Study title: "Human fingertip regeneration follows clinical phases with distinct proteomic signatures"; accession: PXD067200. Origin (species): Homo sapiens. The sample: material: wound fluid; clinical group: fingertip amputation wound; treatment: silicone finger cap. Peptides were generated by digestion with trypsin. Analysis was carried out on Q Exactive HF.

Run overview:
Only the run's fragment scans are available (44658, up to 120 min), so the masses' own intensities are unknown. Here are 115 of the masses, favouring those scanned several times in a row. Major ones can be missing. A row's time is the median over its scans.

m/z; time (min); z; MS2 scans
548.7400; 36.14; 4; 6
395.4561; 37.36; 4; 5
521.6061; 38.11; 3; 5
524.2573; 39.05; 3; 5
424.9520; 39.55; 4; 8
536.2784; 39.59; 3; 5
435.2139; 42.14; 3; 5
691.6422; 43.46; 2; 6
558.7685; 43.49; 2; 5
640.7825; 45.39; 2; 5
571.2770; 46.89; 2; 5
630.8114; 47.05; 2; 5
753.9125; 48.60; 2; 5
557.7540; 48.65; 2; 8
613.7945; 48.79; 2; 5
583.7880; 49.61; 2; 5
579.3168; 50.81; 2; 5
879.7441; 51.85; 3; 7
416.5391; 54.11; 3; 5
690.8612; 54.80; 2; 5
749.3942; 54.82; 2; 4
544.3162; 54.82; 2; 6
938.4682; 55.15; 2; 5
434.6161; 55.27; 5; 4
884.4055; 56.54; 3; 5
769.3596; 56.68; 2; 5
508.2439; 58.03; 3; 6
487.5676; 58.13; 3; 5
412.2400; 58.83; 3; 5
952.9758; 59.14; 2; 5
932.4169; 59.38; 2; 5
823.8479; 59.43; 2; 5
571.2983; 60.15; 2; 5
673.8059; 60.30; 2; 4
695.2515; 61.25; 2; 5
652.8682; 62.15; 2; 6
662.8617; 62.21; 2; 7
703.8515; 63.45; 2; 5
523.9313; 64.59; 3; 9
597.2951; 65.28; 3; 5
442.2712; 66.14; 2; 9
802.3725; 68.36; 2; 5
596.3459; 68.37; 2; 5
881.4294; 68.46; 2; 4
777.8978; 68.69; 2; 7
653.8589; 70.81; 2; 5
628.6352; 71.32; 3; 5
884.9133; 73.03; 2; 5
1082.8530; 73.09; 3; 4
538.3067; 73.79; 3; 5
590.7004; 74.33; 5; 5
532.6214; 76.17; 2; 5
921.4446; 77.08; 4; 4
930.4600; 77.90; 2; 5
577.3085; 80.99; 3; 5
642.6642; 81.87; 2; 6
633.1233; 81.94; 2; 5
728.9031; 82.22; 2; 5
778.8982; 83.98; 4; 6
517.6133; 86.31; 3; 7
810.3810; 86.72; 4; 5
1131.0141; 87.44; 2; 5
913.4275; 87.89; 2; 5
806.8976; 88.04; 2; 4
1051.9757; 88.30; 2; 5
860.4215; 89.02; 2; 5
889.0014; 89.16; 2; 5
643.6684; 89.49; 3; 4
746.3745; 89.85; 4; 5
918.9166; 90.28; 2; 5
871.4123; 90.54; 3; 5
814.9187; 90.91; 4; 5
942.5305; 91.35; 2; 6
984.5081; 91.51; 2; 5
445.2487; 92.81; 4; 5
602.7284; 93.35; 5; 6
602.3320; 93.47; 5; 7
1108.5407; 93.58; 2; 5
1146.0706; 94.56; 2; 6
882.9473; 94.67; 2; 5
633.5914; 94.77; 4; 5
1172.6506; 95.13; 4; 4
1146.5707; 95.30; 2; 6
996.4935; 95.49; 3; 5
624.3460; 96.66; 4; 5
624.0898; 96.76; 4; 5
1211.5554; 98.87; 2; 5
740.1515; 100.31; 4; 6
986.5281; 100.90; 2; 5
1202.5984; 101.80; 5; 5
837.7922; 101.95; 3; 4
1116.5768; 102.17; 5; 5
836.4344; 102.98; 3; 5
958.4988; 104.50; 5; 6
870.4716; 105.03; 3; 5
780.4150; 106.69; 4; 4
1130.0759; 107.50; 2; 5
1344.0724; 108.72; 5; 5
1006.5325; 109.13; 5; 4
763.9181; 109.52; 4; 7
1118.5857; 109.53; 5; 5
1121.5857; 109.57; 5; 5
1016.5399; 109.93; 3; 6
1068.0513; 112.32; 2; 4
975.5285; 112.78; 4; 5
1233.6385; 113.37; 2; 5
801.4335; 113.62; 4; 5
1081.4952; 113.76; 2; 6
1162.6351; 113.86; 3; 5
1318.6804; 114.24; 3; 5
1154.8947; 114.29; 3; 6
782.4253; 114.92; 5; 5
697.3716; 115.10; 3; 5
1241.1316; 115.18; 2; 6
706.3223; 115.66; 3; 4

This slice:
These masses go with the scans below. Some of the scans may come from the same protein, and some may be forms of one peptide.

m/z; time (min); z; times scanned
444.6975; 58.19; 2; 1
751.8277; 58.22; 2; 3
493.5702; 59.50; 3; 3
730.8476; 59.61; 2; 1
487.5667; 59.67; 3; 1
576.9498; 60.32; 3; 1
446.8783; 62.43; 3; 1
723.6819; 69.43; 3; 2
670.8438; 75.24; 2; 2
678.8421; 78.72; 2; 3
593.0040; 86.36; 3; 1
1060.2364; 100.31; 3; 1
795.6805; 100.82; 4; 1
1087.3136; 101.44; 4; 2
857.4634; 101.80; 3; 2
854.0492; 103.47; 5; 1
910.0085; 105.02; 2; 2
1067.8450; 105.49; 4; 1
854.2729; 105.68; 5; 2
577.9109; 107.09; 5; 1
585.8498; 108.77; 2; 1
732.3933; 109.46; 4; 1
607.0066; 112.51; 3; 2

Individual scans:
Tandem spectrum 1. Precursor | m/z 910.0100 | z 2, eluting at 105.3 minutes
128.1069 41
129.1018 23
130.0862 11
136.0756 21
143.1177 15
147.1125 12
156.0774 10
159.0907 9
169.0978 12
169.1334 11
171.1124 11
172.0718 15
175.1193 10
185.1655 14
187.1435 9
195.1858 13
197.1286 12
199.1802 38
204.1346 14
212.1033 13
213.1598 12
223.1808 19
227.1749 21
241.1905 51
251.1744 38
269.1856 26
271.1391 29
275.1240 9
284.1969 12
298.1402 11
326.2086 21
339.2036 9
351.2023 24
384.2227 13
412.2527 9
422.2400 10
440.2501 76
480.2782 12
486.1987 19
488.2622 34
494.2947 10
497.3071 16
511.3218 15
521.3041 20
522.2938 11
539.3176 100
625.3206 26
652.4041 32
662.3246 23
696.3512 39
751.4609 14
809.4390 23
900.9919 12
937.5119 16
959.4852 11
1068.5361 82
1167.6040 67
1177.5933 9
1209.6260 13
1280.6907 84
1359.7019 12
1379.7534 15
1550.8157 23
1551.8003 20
Proposed peptide: (ac)-LLGNVLVC(cam)VLAHHFGK - medium
Annotated peaks:
539.3176 b(5)
1280.6907 y(11)
1068.5361 y(9)
440.2501 b(4)
1167.6040 y(10)
241.1905 a(2)
128.1069 a(1)
696.3512 y(6)
251.1744 b(2)-H2O
488.2622 y(4)
652.4041 b(6)
271.1391 int GNV
269.1856 b(2)
625.3206 y(5)
351.2023 y(3)
129.1018 y(1)-H2O
809.4390 y(7)
1550.8157 y(14)
326.2086 b(3)
521.3041 b(5)-H2O
1379.7534 y(12)
143.1177 int LG-CO
511.3218 a(5)
172.0718 int GN
204.1346 y(2)
185.1655 int VL-CO
751.4609 b(7)
384.2227 int LGNV
900.9919 precursor-H2O²⁺
213.1598 int VL
284.1969 int VLA
147.1125 y(1)
171.1124 int LG
522.2938 b(5)-NH3
130.0862 y(1)-NH3
422.2400 b(4)-H2O
412.2527 a(4)
275.1240 int HH

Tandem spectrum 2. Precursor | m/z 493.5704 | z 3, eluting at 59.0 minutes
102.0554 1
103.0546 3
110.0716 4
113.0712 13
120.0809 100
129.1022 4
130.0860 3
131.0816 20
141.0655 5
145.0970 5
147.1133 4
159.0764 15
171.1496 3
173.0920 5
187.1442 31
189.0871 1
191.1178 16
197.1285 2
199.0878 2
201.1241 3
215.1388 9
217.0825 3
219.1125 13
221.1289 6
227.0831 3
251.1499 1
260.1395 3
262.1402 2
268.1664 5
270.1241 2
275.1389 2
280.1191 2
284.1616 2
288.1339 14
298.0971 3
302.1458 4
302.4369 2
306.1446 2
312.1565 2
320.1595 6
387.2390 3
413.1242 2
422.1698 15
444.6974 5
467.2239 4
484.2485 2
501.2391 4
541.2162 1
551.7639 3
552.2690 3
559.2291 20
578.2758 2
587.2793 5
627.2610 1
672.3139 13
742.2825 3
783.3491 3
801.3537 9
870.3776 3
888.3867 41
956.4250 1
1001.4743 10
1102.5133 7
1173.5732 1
Proposed peptide: GTFATLSELHC(cam)DK - high
Annotated peaks:
120.0809 imm F
888.3867 y(7)
187.1442 int TL-CO
131.0816 a(2)
559.2291 y(4)
191.1178 int FA-CO
422.1698 y(3)
159.0764 b(2)
288.1339 b(3)-H2O
672.3139 y(5)
219.1125 int FA
1001.4743 y(8)
801.3537 y(6)
215.1388 int TL
1102.5133 y(9)
320.1595 int TFA
141.0655 b(2)-H2O
587.2793 y(10)²⁺
173.0920 int AT
444.6974 y(7)²⁺
145.0970 int AT-CO
147.1133 y(1)
467.2239 int SELH
110.0716 imm H
501.2391 y(8)²⁺
129.1022 y(1)-H2O
298.0971 int HC(cam)
217.0825 int SE
552.2690 y(9)²⁺ M+1
551.7639 y(9)²⁺
201.1241 int LS
130.0860 y(1)-NH3
783.3491 y(6)-H2O
870.3776 y(7)-H2O
262.1402 y(2)
306.1446 b(3)
197.1285 int TL-H2O
413.1242 int HC(cam)D
578.2758 y(10)-H2O²⁺
280.1191 y(4)²⁺
251.1499 int LH
541.2162 y(4)-H2O
102.0554 imm E
189.0871 int SE-CO

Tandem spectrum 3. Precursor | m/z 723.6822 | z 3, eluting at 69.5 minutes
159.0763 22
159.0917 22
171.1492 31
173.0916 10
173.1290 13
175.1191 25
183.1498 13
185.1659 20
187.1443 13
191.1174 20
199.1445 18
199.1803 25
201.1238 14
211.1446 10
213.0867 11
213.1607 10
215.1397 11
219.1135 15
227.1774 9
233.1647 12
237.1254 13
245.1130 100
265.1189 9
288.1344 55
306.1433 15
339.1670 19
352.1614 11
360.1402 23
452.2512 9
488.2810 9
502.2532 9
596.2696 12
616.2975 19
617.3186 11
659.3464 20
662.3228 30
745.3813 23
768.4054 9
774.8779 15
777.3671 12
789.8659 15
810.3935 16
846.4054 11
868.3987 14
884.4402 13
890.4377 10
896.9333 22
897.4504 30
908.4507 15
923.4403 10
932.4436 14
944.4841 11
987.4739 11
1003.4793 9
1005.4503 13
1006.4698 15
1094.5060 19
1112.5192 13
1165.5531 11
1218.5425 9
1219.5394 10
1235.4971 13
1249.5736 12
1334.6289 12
Relative to scan 2, the neutral mass is about 690.34 Da heavier. The peaks in common include that scan's b(2) and b(3). Shifted by that mass, divided by the ion's charge: scan 2's y(3) to 1112.5192 (y(9) here), y(4) to 1249.5736 (y(10) here), y(7)²⁺ to 789.8659 (y(13)²⁺ here), y(8)²⁺ to 846.4054 (y(14)²⁺ here), y(9)²⁺ to 896.9333 (y(15)²⁺ here).
Proposed peptide: GTFATLSELHC(cam)DKLHVDPE - high
Annotated peaks:
245.1130 y(2)
288.1344 b(3)-H2O
360.1402 y(3)
159.0763 b(2)
896.9333 y(15)²⁺
1094.5060 y(9)-H2O
306.1433 b(3)
789.8659 y(13)²⁺
932.4436 y(16)²⁺
1112.5192 y(9)
1249.5736 y(10)
596.2696 y(5)
846.4054 y(14)²⁺
352.1614 int HVD
923.4403 y(16)-H2O²⁺

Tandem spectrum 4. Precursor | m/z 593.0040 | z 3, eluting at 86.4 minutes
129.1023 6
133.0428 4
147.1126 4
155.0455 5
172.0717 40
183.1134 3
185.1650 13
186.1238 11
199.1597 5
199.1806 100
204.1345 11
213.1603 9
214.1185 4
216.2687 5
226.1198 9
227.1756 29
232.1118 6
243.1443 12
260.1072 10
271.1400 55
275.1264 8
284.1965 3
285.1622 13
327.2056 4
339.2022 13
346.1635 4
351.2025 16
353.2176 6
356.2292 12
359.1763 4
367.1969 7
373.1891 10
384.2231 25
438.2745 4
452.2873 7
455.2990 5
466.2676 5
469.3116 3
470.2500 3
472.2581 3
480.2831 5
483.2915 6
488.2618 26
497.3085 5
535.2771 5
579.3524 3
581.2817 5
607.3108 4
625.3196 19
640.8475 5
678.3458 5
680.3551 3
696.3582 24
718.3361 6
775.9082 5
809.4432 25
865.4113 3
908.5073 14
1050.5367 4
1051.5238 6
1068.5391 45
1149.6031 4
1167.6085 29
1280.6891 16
Proposed peptide: LLGNVLVC(cam)VLAHHFGK - high
Annotated peaks:
199.1806 a(2)
271.1400 int GNV
1068.5391 y(9)
172.0717 int GN
1167.6085 y(10)
227.1756 b(2)
488.2618 y(4)
384.2231 int LGNV
809.4432 y(7)
696.3582 y(6)
625.3196 y(5)
351.2025 y(3)
1280.6891 y(11)
908.5073 y(8)
185.1650 int VL-CO
204.1345 y(2)
186.1238 y(2)-H2O
373.1891 int LVC(cam)
260.1072 int VC(cam)
213.1603 int VL
275.1264 int HH
1051.5238 y(9)-NH3
129.1023 y(1)-H2O
232.1118 int VC(cam)-CO
775.9082 y(14)²⁺
480.2831 b(5)-NH3
497.3085 b(5)
640.8475 y(11)²⁺
346.1635 int AHH
147.1126 y(1)
214.1185 int NV
359.1763 int VC(cam)V
133.0428 imm C(cam)
469.3116 a(5)
284.1965 b(3)
472.2581 int VLVC(cam)
470.2500 y(4)-H2O

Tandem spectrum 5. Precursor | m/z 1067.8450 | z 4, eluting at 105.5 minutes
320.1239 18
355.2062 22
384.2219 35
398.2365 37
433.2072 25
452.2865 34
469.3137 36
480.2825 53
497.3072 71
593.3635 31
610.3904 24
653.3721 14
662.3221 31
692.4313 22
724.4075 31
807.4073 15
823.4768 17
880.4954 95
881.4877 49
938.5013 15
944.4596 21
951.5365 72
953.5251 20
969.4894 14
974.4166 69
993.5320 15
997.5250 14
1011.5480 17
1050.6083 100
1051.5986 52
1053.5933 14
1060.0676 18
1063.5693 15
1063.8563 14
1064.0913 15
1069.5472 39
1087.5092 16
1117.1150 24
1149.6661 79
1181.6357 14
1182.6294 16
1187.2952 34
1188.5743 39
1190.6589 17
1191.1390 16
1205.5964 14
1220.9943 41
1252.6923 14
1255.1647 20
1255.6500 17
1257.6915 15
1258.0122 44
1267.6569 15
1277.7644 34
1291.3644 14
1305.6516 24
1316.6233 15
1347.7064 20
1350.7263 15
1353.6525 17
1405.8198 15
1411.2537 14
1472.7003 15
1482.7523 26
Proposed peptide: LLGNVLVC(cam)VLAHHFGKEFTPPVQAAYQKVVAGVANALAHK selected as M+1 - fairly high
Annotated peaks:
1050.6083 y(11)
880.4954 y(9)
1149.6661 y(12)
951.5365 y(10)
497.3072 b(5)
480.2825 b(5)-NH3
398.2365 b(4)
469.3137 a(5)
384.2219 int LGNV
1277.7644 y(13)
593.3635 b(6)-NH3
724.4075 y(7)
1117.1150 b(20)²⁺
610.3904 b(6)
692.4313 b(7)-NH3
355.2062 y(3)
1347.7064 y(38)³⁺
1255.1647 y(24)²⁺
1060.0676 b(19)-NH3²⁺
1190.6589 y(23)²⁺
823.4768 y(8)
1405.8198 y(14)
1257.6915 y(35)³⁺
993.5320 y(28)³⁺
1181.6357 y(23)-H2O²⁺
653.3721 y(6)
997.5250 b(27)³⁺

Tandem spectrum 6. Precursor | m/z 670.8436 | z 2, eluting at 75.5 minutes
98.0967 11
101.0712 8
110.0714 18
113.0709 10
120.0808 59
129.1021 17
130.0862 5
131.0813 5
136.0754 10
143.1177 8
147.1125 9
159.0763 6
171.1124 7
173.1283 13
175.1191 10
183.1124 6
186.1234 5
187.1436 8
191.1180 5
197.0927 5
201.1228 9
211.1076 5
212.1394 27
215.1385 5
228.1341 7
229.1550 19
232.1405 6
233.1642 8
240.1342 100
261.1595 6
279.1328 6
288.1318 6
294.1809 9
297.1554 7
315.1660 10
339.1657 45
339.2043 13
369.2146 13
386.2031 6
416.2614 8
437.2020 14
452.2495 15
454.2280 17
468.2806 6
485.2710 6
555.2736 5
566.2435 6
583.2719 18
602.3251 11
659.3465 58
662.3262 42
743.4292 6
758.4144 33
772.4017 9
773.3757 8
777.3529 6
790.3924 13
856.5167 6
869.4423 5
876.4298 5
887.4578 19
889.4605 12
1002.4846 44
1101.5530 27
Proposed peptide: (+26)-VNVDEVGGEALGR - fairly high
Annotated peaks:
240.1342 b(2)
659.3465 y(7)
1002.4846 y(10)
662.3262 precursor-NH3²⁺
758.4144 y(8)
212.1394 a(2)
1101.5530 y(11)
887.4578 y(9)
583.2719 b(5)
454.2280 b(4)
437.2020 b(4)-NH3
339.2043 b(3)
98.0967 a(1)
602.3251 y(6)
175.1191 y(1)
416.2614 y(4)
143.1177 int LG-CO
171.1124 int LG
566.2435 b(5)-NH3
232.1405 y(2)
869.4423 y(9)-H2O
555.2736 a(5)

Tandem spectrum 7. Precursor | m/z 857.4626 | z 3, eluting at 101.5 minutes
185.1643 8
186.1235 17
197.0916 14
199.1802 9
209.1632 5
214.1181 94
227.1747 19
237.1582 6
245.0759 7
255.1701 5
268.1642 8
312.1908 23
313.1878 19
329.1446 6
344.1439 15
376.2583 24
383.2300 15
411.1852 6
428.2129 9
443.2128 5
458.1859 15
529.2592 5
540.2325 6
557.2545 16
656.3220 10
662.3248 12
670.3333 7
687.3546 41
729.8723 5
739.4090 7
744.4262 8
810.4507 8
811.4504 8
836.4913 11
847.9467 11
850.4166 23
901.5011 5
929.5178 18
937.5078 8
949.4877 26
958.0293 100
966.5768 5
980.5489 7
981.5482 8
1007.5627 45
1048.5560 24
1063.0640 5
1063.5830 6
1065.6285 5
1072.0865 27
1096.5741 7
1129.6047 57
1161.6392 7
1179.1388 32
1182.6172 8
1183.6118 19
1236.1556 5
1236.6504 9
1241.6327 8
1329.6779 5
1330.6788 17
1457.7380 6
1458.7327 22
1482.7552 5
Proposed peptide: VNVDEVGGEALGRLLVVYPWTQR - high
Annotated peaks:
958.0293 y(17)²⁺
214.1181 b(2)
1129.6047 y(20)²⁺
1007.5627 y(18)²⁺
687.3546 y(5)
1179.1388 y(21)²⁺
1072.0865 y(19)²⁺
949.4877 y(7)
1048.5560 y(8)
850.4166 y(6)
227.1747 int LL
313.1878 b(3)
929.5178 y(16)²⁺
186.1235 a(2)
557.2545 b(5)
458.1859 int NVDE
344.1439 int VDE
197.0916 b(2)-NH3
836.4913 y(14)²⁺
656.3220 b(6)
199.1802 int LL-CO
428.2129 b(4)
1236.6504 y(22)²⁺ M+1
811.4504 b(16)²⁺
744.4262 y(12)²⁺
670.3333 y(5)-NH3
245.0759 int DE
1161.6392 y(9)
540.2325 b(5)-NH3
1063.5830 y(19)-NH3²⁺
329.1446 int NVD
411.1852 b(4)-NH3
1236.1556 y(22)²⁺
443.2128 int VDEV
529.2592 a(5)

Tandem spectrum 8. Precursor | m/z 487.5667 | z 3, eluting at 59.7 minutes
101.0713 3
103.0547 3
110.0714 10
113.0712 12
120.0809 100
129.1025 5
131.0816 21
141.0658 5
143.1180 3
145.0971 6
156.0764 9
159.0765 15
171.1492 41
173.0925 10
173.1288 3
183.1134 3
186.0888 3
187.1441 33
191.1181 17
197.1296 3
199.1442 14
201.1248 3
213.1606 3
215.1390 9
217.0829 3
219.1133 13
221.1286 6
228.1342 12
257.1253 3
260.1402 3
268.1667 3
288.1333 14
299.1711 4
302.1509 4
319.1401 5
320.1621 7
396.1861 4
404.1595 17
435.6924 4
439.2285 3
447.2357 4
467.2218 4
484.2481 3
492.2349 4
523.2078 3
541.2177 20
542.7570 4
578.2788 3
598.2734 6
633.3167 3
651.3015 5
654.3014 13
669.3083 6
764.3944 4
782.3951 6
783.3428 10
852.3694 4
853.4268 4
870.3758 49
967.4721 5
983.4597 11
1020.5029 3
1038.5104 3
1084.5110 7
Relative to scan 2, the neutral mass is about 18.01 Da lighter. Recurring here: scan 2's b(2). Moved by the same mass: that scan's y(3) to 404.1595, y(4) to 541.2177, y(5) to 654.3014, y(6) to 783.3428, y(7) to 870.3758.
Proposed peptide: GTFATLSELHC(cam)D(-h2o)K - fairly high
Annotated peaks:
120.0809 imm F
870.3758 y(7)
187.1441 int TL-CO
131.0816 a(2)
541.2177 y(4)
191.1181 int FA-CO
404.1595 y(3)
159.0765 b(2)
288.1333 b(3)-H2O
654.3014 y(5)
219.1133 int FA
983.4597 y(8)
783.3428 y(6)
173.0925 int AT
110.0714 imm H
215.1390 int TL
320.1621 int TFA
1084.5110 y(9)
145.0971 int AT-CO
141.0658 b(2)-H2O
129.1025 y(1)-H2O
319.1401 y(5)-NH3²⁺
467.2218 int SELH
542.7570 y(9)²⁺
492.2349 y(8)²⁺
302.1509 int TFA-H2O
435.6924 y(7)²⁺
852.3694 y(7)-H2O
578.2788 y(10)²⁺
201.1248 int LS
217.0829 int SE
183.1134 int LS-H2O
173.1288 int LS-CO
197.1296 int TL-H2O
523.2078 y(4)-H2O

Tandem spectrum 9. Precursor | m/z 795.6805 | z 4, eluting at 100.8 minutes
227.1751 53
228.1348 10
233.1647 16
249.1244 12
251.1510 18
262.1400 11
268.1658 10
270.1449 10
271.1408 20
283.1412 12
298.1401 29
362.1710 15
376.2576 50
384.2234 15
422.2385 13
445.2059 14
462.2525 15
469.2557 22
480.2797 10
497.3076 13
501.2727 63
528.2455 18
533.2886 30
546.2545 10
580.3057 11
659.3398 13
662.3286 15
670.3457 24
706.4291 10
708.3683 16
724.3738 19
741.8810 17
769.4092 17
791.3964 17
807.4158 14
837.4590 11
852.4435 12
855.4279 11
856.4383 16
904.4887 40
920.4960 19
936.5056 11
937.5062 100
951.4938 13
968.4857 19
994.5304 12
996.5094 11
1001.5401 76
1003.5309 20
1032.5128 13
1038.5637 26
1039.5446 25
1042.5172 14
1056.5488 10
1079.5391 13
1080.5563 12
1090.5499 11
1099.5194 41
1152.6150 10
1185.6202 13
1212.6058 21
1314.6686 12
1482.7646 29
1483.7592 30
Proposed peptide: none found

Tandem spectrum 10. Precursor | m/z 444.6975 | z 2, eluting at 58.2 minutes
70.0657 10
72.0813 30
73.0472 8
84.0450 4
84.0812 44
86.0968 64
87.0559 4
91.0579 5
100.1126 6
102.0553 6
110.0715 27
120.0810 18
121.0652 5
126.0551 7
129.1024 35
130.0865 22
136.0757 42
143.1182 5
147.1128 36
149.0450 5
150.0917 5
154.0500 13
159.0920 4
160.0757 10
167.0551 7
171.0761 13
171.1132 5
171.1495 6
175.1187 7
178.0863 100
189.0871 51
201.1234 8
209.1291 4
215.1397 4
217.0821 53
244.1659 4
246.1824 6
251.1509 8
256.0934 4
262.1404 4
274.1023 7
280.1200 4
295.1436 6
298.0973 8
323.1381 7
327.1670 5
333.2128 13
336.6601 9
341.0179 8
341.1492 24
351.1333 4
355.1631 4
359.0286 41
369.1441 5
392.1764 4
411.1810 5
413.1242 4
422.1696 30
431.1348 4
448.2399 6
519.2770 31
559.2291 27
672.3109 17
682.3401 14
Relative to scan 2, this peptide measures about 590.31 Da lighter. Shared peaks include that scan's y(1), y(2), y(3), y(4), y(4)²⁺ and y(5).
Proposed peptide: SELHC(cam)DK - high
Annotated peaks:
86.0968 imm L/I
217.0821 b(2)
189.0871 a(2)
84.0812 imm K-NH3
147.1128 y(1)
129.1024 y(1)-H2O
422.1696 y(3)
110.0715 imm H
559.2291 y(4)
130.0865 y(1)-NH3
672.3109 y(5)
336.6601 y(5)²⁺
102.0553 imm E
411.1810 int LHC(cam)
84.0450 imm E-H2O
262.1404 y(2)
413.1242 int HC(cam)D
392.1764 y(6)-H2O²⁺
280.1200 y(4)²⁺

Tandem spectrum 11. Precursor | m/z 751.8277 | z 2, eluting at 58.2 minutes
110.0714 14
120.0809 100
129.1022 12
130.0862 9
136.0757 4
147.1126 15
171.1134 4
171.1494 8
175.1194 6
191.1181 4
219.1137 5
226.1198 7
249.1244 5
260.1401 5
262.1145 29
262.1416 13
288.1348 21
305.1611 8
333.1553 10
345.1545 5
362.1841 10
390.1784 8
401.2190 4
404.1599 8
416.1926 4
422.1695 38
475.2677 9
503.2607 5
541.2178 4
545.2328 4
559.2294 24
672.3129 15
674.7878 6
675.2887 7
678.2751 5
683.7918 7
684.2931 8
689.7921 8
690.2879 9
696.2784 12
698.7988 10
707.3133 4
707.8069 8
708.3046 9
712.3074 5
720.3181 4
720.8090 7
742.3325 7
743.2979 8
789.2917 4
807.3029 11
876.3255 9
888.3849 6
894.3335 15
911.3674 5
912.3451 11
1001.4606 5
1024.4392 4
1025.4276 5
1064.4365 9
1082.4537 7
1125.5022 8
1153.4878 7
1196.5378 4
Compared with scan 2, this peptide measures about 23.95 Da heavier. Shared peaks include scan 2's y(1), y(2), y(3), y(4) and y(5). Shifted by that mass: scan 2's y(7) to 912.3451, y(8) to 1025.4276.
Proposed peptide: GTFATLSELHC(cam)DK with an aluminium ion in place of three protons (+23.958 Da); the site is not settled - fairly high
Annotated peaks:
120.0809 imm F
422.1695 y(3)
559.2294 y(4)
288.1348 b(3)-H2O
147.1126 y(1)
894.3335 y(7)-H2O
672.3129 y(5)
110.0714 imm H
262.1416 y(2)
129.1022 y(1)-H2O
807.3029 y(6)-H2O
912.3451 y(7)
130.0862 y(1)-NH3
404.1599 y(3)-H2O
1025.4276 y(8)
249.1244 int TF
219.1137 int FA
541.2178 y(4)-H2O
191.1181 int FA-CO

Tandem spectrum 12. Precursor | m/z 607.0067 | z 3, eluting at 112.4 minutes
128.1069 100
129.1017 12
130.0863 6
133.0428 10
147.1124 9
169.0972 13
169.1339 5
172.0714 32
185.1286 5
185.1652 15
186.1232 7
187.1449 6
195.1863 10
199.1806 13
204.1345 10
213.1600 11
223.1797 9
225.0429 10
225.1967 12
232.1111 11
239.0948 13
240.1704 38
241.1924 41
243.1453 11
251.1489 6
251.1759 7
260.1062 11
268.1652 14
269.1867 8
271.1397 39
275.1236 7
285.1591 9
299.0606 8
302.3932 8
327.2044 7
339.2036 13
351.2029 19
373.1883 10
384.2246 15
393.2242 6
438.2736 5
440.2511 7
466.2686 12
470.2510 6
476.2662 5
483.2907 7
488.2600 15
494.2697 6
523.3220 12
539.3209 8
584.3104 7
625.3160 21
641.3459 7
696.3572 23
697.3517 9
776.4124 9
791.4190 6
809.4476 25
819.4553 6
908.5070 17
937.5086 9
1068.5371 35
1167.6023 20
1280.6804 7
Relative to scan 4, the neutral mass is about 42.01 Da heavier. Recurring here: scan 4's y(4), y(5), y(6), y(7), y(8), y(9), y(10) and y(11). Moved by the same mass: scan 4's b(2) to 269.1867, b(5) to 539.3209.
Proposed peptide: (ac)-LLGNVLVC(cam)VLAHHFGK - fairly high
Annotated peaks:
128.1069 a(1)
241.1924 a(2)
271.1397 int GNV
1068.5371 y(9)
172.0714 int GN
809.4476 y(7)
696.3572 y(6)
625.3160 y(5)
1167.6023 y(10)
351.2029 y(3)
908.5070 y(8)
384.2246 int LGNV
488.2600 y(4)
185.1652 int VL-CO
129.1017 y(1)-H2O
213.1600 int VL
232.1111 int VC(cam)-CO
260.1062 int VC(cam)
133.0428 imm C(cam)
373.1883 int LVC(cam)
204.1345 y(2)
147.1124 y(1)
269.1867 b(2)
539.3209 b(5)
327.2044 int NVL
584.3104 y(10)²⁺
251.1759 b(2)-H2O
440.2511 b(4)
186.1232 y(2)-H2O
1280.6804 y(11)
275.1236 int HH
130.0863 y(1)-NH3
470.2510 y(4)-H2O
185.1286 int LA

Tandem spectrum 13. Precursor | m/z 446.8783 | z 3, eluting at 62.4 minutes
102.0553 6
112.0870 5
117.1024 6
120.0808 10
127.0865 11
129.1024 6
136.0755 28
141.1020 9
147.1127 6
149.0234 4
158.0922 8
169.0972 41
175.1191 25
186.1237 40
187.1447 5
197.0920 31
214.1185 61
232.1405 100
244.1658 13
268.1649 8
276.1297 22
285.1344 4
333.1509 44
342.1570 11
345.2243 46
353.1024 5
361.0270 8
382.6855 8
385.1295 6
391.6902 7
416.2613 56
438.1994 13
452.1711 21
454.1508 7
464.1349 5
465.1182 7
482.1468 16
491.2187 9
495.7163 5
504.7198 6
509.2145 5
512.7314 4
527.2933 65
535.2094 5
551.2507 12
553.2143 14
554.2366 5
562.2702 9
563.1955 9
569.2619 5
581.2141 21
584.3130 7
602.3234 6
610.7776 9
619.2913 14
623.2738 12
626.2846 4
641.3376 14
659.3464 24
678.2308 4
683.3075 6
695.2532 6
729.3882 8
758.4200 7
Relative to scan 6, the neutral mass is about 2.06 Da lighter. The peaks in common include that scan's y(1), y(2) and y(4).
Proposed peptide: VNVDEVGGEALGR + an aluminium ion in place of three protons (+23.958 Da) (site open) - fairly high
Annotated peaks:
232.1405 y(2)
214.1185 b(2)
416.2613 y(4)
345.2243 y(3)
333.1509 y(7)-H2O²⁺
186.1237 a(2)
197.0920 b(2)-NH3
175.1191 y(1)
276.1297 y(5)-H2O²⁺
551.2507 y(5)-H2O
342.1570 y(7)²⁺
382.6855 y(8)-H2O²⁺
158.0922 y(1)-NH3
391.6902 y(8)²⁺
102.0553 imm E
683.3075 y(7)
504.7198 y(10)-H2O²⁺
569.2619 y(5)
112.0870 imm R-NH3
285.1344 y(5)²⁺
626.2846 y(6)

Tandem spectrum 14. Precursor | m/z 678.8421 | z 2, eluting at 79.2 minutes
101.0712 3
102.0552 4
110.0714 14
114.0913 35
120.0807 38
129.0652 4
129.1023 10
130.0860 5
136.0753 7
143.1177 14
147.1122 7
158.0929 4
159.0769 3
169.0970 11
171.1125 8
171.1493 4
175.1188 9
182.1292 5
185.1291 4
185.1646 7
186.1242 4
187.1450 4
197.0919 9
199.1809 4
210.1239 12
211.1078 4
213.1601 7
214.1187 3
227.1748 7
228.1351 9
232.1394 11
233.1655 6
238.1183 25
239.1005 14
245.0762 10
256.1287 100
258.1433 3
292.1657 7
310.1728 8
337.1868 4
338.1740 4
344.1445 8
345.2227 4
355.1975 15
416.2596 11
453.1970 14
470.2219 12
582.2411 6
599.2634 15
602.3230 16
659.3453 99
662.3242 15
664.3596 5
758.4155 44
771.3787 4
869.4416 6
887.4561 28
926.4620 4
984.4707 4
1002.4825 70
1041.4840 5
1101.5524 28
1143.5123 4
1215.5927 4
Relative to scan 6, the neutral mass is about 16.00 Da heavier. Recurring here: that scan's y(2), y(4), y(6), y(7), y(8), y(9), y(10) and y(11). Moved by the same mass: scan 6's b(2) to 256.1287, b(3) to 355.1975, b(4) to 470.2219, b(5) to 599.2634.
Proposed peptide: (ac)-VNVDEVGGEALGR - medium
Annotated peaks:
256.1287 b(2)
659.3453 y(7)
1002.4825 y(10)
758.4155 y(8)
114.0913 a(1)
1101.5524 y(11)
887.4561 y(9)
238.1183 b(2)-H2O
602.3230 y(6)
355.1975 b(3)
599.2634 b(5)
143.1177 int LG-CO
239.1005 b(2)-NH3
453.1970 b(4)-NH3
470.2219 b(4)
232.1394 y(2)
416.2596 y(4)
245.0762 int DE
175.1188 y(1)
228.1351 a(2)
344.1445 int VDE
171.1125 int LG
869.4416 y(9)-H2O
582.2411 b(5)-NH3
345.2227 y(3)
1215.5927 y(12)
102.0552 imm E
984.4707 y(10)-H2O
185.1291 int AL
338.1740 b(3)-NH3
337.1868 b(3)-H2O
186.1242 int NV-CO
158.0929 y(1)-NH3
214.1187 int NV

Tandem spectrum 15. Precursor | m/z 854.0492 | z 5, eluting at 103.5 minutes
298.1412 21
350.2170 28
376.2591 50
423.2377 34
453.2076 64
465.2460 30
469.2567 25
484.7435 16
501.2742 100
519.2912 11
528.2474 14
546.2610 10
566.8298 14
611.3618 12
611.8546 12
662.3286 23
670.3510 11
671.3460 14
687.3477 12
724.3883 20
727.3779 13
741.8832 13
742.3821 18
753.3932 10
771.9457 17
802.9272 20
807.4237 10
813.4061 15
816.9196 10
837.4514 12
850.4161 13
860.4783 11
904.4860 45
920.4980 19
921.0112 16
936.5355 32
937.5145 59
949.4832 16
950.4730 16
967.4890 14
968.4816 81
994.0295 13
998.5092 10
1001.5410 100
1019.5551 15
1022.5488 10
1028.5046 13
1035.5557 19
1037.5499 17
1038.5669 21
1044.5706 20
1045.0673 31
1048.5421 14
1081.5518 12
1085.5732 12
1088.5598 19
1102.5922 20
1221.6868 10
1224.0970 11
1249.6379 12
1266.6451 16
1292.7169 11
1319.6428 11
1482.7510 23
Proposed peptide: no confident match

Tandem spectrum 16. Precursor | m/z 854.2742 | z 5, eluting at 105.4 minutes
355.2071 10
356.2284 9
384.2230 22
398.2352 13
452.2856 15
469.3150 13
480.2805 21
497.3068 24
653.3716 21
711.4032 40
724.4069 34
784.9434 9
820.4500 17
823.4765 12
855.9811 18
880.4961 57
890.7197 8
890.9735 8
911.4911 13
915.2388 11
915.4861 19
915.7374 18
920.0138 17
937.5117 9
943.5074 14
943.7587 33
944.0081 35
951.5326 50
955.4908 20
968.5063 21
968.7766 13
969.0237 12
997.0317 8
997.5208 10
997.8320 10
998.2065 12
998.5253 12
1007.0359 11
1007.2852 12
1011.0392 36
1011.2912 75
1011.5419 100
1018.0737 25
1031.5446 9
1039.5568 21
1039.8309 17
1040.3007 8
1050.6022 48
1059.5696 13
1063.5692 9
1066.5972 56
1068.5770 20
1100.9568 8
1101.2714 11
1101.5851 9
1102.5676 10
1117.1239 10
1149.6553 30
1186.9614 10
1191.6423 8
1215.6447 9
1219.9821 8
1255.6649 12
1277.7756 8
Proposed peptide: LLGNVLVC(cam)VLAHHFGKEFTPPVQAAYQKVVAGVANALAHK - fairly high
Annotated peaks:
880.4961 y(9)
1066.5972 y(21)²⁺
951.5326 y(10)
1050.6022 y(11)
711.4032 y(21)³⁺
724.4069 y(7)
1018.0737 y(20)²⁺
497.3068 b(5)
384.2230 int LGNV
653.3716 y(6)
480.2805 b(5)-NH3
1068.5770 b(19)²⁺
855.9811 y(17)²⁺
920.0138 y(18)²⁺
1059.5696 b(19)-H2O²⁺
911.4911 y(18)-NH3²⁺
469.3150 a(5)
398.2352 b(4)
823.4765 y(8)
1186.9614 y(33)³⁺
997.5208 b(27)³⁺
355.2071 y(3)
1117.1239 y(22)²⁺
356.2284 int QKV
784.9434 y(15)²⁺
1277.7756 y(13)
1219.9821 y(34)³⁺

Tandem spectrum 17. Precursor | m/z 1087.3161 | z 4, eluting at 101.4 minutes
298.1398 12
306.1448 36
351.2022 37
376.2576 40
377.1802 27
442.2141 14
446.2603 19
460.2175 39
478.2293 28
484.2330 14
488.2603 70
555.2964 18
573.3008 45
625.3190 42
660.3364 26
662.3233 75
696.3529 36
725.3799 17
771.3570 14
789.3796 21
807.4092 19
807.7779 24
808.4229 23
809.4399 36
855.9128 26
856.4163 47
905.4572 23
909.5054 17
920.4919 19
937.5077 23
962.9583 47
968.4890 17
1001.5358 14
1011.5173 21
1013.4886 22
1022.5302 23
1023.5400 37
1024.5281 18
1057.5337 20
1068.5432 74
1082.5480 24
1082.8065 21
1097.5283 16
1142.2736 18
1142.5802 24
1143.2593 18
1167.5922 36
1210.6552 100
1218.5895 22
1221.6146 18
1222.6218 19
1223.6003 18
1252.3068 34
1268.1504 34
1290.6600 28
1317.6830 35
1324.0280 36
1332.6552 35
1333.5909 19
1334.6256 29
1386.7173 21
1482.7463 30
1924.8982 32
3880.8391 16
Proposed peptide: GTFATLSELHC(cam)DKLHVDPENFRLLGNVLVC(cam)VLAHHFGK selected as M+2 - fairly high
Annotated peaks:
1210.6552 y(21)²⁺
1068.5432 y(9)
488.2603 y(4)
856.4163 b(15)²⁺ M+1
962.9583 b(17)²⁺
573.3008 b(6)-H2O
625.3190 y(5)
460.2175 b(5)-H2O
351.2022 y(3)
809.4399 y(7)
306.1448 b(3)
1167.5922 y(10)
696.3529 y(6)
1317.6830 y(23)²⁺
1332.6552 b(23)-NH3²⁺
1268.1504 y(22)²⁺
1924.8982 b(17)
478.2293 b(5)
377.1802 b(4)
660.3364 b(7)-H2O
855.9128 b(15)²⁺
1082.5480 precursor-NH3⁴⁺
905.4572 b(16)²⁺
789.3796 b(8)-H2O
1082.8065 precursor-NH3⁴⁺ M+1
1057.5337 b(10)
1142.2736 y(29)³⁺

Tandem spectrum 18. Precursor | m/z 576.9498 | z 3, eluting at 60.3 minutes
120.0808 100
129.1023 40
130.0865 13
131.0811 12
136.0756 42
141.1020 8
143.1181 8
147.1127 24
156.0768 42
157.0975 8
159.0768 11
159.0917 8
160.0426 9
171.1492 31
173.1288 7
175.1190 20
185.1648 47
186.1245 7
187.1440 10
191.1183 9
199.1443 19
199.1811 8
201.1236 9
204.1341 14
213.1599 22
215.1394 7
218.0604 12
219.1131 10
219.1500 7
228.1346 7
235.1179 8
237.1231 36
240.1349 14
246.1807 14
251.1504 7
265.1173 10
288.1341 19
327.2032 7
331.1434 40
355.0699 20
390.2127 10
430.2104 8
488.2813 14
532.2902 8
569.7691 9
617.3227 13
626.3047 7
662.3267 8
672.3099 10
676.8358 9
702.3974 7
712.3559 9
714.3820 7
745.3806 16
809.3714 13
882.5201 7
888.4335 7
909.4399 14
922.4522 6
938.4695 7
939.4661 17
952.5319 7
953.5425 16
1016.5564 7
Compared with scan 2, this peptide measures about 250.14 Da heavier. Recurring here: that scan's b(2). Moved by the same mass, divided by the ion's charge: scan 2's y(3) to 672.3099 (y(5) here), y(4) to 809.3714 (y(6) here), y(5) to 922.4522 (y(7) here), y(7)²⁺ to 569.7691 (y(9)²⁺ here), y(8)²⁺ to 626.3047 (y(10)²⁺ here).
Proposed peptide: GTFATLSELHC(cam)DKLH - high
Annotated peaks:
120.0808 imm F
156.0768 y(1)
288.1341 b(3)-H2O
809.3714 y(6)
131.0811 a(2)
159.0768 b(2)
672.3099 y(5)
676.8358 y(11)²⁺
569.7691 y(9)²⁺
712.3559 y(12)²⁺
251.1504 y(2)-H2O
626.3047 y(10)²⁺
922.4522 y(7)

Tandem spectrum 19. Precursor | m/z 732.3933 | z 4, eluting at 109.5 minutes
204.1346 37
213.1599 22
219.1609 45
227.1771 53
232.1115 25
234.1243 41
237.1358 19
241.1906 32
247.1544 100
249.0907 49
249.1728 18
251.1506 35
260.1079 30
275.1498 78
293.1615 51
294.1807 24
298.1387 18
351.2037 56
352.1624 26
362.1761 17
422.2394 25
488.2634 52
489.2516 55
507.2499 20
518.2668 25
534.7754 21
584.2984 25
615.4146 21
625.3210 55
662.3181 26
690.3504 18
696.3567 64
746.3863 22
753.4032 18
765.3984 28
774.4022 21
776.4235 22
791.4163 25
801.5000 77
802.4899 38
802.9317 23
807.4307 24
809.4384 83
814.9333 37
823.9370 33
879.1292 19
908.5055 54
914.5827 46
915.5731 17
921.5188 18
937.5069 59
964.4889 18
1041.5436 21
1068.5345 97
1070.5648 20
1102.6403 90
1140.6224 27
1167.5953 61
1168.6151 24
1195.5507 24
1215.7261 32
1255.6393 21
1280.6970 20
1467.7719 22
Relative to scan 12, the neutral mass is about 1107.55 Da heavier. Recurring here: scan 12's y(5), y(6), y(7), y(8), y(9), y(10), y(10)²⁺ and y(11).
Proposed peptide: (ac)-LHVDPENFRLLGNVLVC(cam)VLAHHFGK - fairly high
Annotated peaks:
1068.5345 y(9)
809.4384 y(7)
275.1498 b(2)-H2O
696.3567 y(6)
1167.5953 y(10)
351.2037 y(3)
489.2516 b(4)-H2O
625.3210 y(5)
908.5055 y(8)
227.1771 int LL
488.2634 y(4)
293.1615 b(2)
204.1346 y(2)
814.9333 b(14)-H2O²⁺
823.9370 b(14)²⁺
260.1079 int VC(cam)
765.3984 b(13)-H2O²⁺
352.1624 int HVD
584.2984 y(10)²⁺
232.1115 int VC(cam)-CO
807.4307 y(21)³⁺
213.1599 int VL
774.4022 b(13)²⁺
534.7754 y(9)²⁺
1280.6970 y(11)
507.2499 b(4)
237.1358 int HV

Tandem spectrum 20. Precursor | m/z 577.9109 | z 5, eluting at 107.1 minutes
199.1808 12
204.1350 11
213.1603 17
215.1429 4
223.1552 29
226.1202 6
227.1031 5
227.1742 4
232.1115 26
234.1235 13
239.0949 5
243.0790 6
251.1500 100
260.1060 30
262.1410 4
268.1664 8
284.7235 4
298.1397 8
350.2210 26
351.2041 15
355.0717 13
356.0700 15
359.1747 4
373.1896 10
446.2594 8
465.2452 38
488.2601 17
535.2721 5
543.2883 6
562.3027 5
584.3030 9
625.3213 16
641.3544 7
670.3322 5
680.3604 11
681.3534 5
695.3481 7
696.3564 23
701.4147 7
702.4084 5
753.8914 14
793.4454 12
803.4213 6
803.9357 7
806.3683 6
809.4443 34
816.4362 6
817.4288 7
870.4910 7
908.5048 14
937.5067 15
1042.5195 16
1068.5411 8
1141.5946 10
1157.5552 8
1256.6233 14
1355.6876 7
Relative to scan 19, this peptide measures about 41.03 Da lighter. The peaks in common include scan 19's y(3), y(4), y(5), y(6), y(7), y(8), y(9) and y(10)²⁺. Moved by the same mass, divided by the ion's charge: scan 19's b(13)²⁺ to 753.8914, b(14)²⁺ to 803.4213.
Proposed peptide: LHVDPEN(deam)FRLLGNVLVC(cam)VLAHHFGK - medium; alternatively LHVDPENFRLLGN(deam)VLVC(cam)VLAHHFGK - very low
The peaks do not settle the modification site.
Annotated peaks under the best match:
251.1500 b(2)
465.2452 b(4)
809.4443 y(7)
260.1060 int VC(cam)
223.1552 a(2)
232.1115 int VC(cam)-CO
350.2210 b(3)
696.3564 y(6)
213.1603 int VL
488.2601 y(4)
625.3213 y(5)
351.2041 y(3)
908.5048 y(8)
753.8914 b(13)²⁺
199.1808 int LL-CO
204.1350 y(2)
373.1896 int LVC(cam)
584.3030 y(10)²⁺
1068.5411 y(9)
803.4213 b(14)²⁺
806.3683 b(7)
562.3027 b(5)
227.1031 int PE
359.1747 int VC(cam)V
227.1742 int LL

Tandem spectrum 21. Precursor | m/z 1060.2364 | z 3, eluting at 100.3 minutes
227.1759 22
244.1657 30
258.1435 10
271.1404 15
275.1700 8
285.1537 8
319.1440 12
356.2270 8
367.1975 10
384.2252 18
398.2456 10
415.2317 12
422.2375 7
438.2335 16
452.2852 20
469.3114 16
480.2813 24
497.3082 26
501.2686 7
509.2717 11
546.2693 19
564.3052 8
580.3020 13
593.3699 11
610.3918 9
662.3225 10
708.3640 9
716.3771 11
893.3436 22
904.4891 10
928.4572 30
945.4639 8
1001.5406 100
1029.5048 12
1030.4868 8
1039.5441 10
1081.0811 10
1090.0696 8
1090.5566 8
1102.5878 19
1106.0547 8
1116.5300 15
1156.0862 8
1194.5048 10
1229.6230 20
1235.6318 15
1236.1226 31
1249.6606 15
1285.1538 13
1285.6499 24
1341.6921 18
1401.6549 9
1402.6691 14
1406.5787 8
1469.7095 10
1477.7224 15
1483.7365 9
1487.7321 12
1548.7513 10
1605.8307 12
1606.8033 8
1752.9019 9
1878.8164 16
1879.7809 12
Relative to scan 4, this peptide measures about 1401.70 Da heavier. Recurring here: scan 4's b(2) and b(5). Moved by the same mass, divided by the ion's charge: that scan's y(2) to 1605.8307 (y(14) here), y(3) to 1752.9019 (y(15) here), y(11)²⁺ to 1341.6921 (y(23)²⁺ here).
Proposed peptide: LLGNVLVC(cam)VLAHHFGK(ac)EFTPPVQAAYQK - fairly high
Annotated peaks:
1001.5406 y(9)
497.3082 b(5)
1285.6499 y(22)²⁺ M+1
480.2813 b(5)-NH3
227.1759 b(2)
1102.5878 y(10)
1341.6921 y(23)²⁺
384.2252 int LGNV
469.3114 a(5)
438.2335 y(3)
1235.6318 y(21)²⁺
271.1404 int GNV
1249.6606 y(11)
580.3020 y(5)
1285.1538 y(22)²⁺
1605.8307 y(14)
593.3699 b(6)-NH3
509.2717 y(4)
904.4891 y(8)
398.2456 b(4)
258.1435 y(2)-NH3
1081.0811 b(19)-NH3²⁺
610.3918 b(6)
708.3640 y(6)
1752.9019 y(15)
285.1537 int LGN
945.4639 y(16)²⁺
275.1700 y(2)
1106.0547 y(19)²⁺
501.2686 y(9)²⁺
422.2375 int PPVQ

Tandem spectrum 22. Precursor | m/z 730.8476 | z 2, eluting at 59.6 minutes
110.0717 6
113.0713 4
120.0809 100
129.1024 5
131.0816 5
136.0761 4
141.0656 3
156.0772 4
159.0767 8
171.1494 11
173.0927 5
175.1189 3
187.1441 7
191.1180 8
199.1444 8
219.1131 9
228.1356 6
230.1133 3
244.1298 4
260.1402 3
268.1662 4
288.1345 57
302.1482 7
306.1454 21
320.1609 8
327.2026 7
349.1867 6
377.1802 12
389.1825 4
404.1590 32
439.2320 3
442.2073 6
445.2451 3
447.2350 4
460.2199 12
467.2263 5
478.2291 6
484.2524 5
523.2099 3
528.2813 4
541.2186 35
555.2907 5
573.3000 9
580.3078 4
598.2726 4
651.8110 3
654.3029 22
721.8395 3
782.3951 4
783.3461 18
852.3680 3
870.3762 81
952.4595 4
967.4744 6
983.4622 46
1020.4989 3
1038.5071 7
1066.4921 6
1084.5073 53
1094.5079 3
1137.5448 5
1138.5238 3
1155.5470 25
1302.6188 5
Same neutral mass as scan 8, in a different charge state and at about the same time. Shared peaks include that scan's b(2), y(3), y(4), y(5), y(6), y(7), y(8) and y(9).
Proposed peptide: GTFATLSELHC(cam)D(-h2o)K - fairly high
Annotated peaks:
120.0809 imm F
870.3762 y(7)
288.1345 b(3)-H2O
1084.5073 y(9)
983.4622 y(8)
541.2186 y(4)
404.1590 y(3)
1155.5470 y(10)
654.3029 y(5)
306.1454 b(3)
783.3461 y(6)
460.2199 b(5)-H2O
377.1802 b(4)
573.3000 b(6)-H2O
219.1131 int FA
320.1609 int TFA
159.0767 b(2)
191.1180 int FA-CO
302.1482 int TFA-H2O
110.0717 imm H
1066.4921 y(9)-H2O
349.1867 a(4)
478.2291 b(5)
131.0816 a(2)
1302.6188 y(11)
1137.5448 y(10)-H2O
173.0927 int AT
467.2263 int SELH
129.1024 y(1)-H2O
244.1298 y(2)
721.8395 precursor-H2O²⁺
852.3680 y(7)-H2O
523.2099 y(4)-H2O
1138.5238 y(10)-NH3
651.8110 y(11)²⁺
141.0656 b(2)-H2O

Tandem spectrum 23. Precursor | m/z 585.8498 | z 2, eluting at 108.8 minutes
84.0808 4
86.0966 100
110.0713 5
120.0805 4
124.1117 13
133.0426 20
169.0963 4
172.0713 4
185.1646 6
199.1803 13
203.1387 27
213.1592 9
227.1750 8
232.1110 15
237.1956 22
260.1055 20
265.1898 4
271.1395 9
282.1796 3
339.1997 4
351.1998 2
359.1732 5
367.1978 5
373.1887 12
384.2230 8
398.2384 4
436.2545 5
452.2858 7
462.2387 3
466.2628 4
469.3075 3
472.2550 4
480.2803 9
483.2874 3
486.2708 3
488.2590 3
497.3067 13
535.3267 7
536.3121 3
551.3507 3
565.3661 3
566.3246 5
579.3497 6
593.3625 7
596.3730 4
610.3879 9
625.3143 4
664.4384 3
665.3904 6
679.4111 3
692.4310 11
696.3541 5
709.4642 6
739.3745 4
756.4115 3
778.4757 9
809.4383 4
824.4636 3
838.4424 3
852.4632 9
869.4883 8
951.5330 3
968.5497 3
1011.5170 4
Relative to scan 4, the neutral mass is about 606.31 Da lighter. Shared peaks include that scan's b(2) and b(5). Moved by the same mass: that scan's y(7) to 203.1387 (y(2) here), y(9) to 462.2387 (y(4) here).
Proposed peptide: LLGNVLVC(cam)VLA - high
Annotated peaks:
86.0966 imm L/I
203.1387 y(2)
260.1055 int VC(cam)
133.0426 imm C(cam)
232.1110 int VC(cam)-CO
199.1803 a(2)
497.3067 b(5)
373.1887 int LVC(cam)
692.4310 b(7)-NH3
271.1395 int GNV
480.2803 b(5)-NH3
213.1592 int VL
610.3879 b(6)
852.4632 b(8)-NH3
384.2230 int LGNV
227.1750 b(2)
869.4883 b(8)
593.3625 b(6)-NH3
709.4642 b(7)
185.1646 int VL-CO
359.1732 int VC(cam)V
172.0713 int GN
398.2384 b(4)
472.2550 int VLVC(cam)
968.5497 b(9)
462.2387 y(4)
951.5330 b(9)-NH3

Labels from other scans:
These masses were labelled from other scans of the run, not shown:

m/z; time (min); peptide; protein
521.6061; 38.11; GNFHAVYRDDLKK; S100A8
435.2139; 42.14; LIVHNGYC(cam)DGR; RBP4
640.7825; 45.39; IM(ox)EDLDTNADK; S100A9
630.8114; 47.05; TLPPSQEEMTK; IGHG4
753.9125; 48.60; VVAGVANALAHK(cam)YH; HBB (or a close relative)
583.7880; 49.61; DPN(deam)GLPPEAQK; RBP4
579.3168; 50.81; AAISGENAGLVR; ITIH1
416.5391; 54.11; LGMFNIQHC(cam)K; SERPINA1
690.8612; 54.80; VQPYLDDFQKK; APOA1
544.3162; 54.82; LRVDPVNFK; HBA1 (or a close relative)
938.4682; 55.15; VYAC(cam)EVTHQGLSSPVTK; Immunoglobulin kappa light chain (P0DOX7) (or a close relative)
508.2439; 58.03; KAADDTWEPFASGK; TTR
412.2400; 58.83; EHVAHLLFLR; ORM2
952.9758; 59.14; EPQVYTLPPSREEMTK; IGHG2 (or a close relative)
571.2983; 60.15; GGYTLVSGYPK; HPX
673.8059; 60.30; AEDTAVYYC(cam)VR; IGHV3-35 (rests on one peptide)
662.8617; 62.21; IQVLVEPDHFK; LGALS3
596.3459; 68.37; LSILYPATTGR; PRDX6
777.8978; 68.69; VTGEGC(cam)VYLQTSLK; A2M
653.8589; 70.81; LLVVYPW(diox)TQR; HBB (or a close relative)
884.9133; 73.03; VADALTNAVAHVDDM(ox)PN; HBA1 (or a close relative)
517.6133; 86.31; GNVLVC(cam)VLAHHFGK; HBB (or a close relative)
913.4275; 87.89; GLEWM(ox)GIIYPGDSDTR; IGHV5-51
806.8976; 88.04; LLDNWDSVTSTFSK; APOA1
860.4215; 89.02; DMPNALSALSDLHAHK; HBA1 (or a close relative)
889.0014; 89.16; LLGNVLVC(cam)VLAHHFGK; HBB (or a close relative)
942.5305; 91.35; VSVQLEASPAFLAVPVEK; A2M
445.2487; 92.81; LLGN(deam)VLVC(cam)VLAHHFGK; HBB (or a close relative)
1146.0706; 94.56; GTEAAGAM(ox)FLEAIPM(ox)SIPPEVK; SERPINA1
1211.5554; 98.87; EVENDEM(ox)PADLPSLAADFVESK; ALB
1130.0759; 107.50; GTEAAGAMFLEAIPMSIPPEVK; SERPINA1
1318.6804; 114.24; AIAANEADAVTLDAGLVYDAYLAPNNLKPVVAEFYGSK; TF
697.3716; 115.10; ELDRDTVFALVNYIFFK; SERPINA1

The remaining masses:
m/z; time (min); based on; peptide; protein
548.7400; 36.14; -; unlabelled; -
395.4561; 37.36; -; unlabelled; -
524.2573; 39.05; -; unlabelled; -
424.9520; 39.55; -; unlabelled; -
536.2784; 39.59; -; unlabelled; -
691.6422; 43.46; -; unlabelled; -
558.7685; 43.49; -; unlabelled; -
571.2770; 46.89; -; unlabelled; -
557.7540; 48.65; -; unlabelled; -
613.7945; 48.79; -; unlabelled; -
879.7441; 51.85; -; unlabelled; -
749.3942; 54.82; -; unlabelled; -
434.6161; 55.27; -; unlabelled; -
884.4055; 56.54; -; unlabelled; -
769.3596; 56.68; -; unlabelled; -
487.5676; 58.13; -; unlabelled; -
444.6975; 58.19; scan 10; SELHC(cam)DK; HBB (or a close relative)
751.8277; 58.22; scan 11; GTFATLSELHC(cam)DK, carrying an aluminium ion in place of three protons (+23.958 Da) at an undetermined site; HBB (or a close relative)
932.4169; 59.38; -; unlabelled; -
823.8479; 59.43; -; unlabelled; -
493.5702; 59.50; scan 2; GTFATLSELHC(cam)DK; HBB (or a close relative)
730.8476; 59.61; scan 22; GTFATLSELHC(cam)D(-h2o)K; HBB (or a close relative)
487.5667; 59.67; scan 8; GTFATLSELHC(cam)D(-h2o)K; HBB (or a close relative)
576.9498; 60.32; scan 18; GTFATLSELHC(cam)DKLH; HBB (or a close relative)
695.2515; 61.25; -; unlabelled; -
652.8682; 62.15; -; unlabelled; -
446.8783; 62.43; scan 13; VNVDEVGGEALGR with an aluminium ion in place of three protons (+23.958 Da) (unlocalised); HBB (or a close relative)
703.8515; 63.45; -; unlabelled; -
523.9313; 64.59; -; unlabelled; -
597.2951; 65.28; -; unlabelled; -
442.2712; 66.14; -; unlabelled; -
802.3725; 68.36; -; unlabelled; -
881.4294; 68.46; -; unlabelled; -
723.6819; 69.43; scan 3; GTFATLSELHC(cam)DKLHVDPE; HBB (or a close relative)
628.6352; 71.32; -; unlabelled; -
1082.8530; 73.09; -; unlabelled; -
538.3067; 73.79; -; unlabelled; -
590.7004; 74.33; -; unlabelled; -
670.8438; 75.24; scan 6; (+26)-VNVDEVGGEALGR; HBB (or a close relative)
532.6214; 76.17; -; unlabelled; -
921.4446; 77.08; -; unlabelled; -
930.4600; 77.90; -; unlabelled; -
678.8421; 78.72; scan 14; (ac)-VNVDEVGGEALGR (uncertain); HBB (or a close relative), if the peptide is right
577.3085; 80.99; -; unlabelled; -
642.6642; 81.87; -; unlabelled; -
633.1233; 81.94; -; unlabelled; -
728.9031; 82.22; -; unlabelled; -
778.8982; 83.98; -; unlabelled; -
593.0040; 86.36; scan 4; LLGNVLVC(cam)VLAHHFGK; HBB (or a close relative)
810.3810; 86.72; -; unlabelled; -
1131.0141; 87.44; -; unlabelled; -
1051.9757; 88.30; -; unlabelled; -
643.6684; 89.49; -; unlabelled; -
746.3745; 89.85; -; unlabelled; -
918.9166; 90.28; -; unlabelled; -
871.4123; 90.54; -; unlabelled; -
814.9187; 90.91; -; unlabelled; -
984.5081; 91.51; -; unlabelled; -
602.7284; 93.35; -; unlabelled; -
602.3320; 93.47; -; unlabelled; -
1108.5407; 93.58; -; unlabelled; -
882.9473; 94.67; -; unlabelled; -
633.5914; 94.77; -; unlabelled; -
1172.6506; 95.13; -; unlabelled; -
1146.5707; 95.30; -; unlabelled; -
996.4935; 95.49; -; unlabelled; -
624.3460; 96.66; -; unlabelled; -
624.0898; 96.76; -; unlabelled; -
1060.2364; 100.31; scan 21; LLGNVLVC(cam)VLAHHFGK(ac)EFTPPVQAAYQK; HBB (or a close relative)
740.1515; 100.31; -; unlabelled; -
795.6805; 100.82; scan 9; unlabelled; -
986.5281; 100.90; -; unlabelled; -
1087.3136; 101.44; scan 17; GTFATLSELHC(cam)DKLHVDPENFRLLGNVLVC(cam)VLAHHFGK selected as M+2; HBB (or a close relative)
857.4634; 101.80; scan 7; VNVDEVGGEALGRLLVVYPWTQR; HBB (or a close relative)
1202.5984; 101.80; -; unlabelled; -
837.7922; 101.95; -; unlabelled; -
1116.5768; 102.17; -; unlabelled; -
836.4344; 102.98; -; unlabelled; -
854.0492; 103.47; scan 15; unlabelled; -
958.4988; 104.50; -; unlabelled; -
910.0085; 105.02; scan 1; (ac)-LLGNVLVC(cam)VLAHHFGK (uncertain); HBB (or a close relative), if the peptide is right
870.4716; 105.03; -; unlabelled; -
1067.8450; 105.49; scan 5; LLGNVLVC(cam)VLAHHFGKEFTPPVQAAYQKVVAGVANALAHK selected as M+1; HBB (or a close relative)
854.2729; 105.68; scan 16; LLGNVLVC(cam)VLAHHFGKEFTPPVQAAYQKVVAGVANALAHK; HBB (or a close relative)
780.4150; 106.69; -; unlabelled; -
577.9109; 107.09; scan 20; LHVDPEN(deam)FRLLGNVLVC(cam)VLAHHFGK (site uncertain); HBB (or a close relative)
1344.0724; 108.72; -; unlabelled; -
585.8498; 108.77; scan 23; LLGNVLVC(cam)VLA; HBB (or a close relative)
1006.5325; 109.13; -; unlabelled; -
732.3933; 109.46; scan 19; (ac)-LHVDPENFRLLGNVLVC(cam)VLAHHFGK; HBB (or a close relative)
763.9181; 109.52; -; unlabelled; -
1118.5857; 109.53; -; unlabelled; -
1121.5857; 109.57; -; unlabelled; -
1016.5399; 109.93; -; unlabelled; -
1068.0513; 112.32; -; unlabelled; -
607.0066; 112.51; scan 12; (ac)-LLGNVLVC(cam)VLAHHFGK; HBB (or a close relative)
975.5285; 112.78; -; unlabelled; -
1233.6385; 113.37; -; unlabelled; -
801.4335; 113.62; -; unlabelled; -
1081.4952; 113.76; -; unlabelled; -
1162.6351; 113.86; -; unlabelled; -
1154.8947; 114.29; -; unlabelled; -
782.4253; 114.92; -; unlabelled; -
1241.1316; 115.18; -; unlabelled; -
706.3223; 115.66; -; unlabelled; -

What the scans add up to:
- Scans 2, 3, 4, 5, 6, 7, 8, 10, 11, 12, 13, 16, 17, 18, 19, 20, 21, 22 and 23: 12 peptides of Hemoglobin subunit beta (HBB, P68871). These scans cover residues 19-41 and 84-145 of its 147 residues. 2 of the peptides could also come from a close relative. Scans 1 and 14 may belong here too.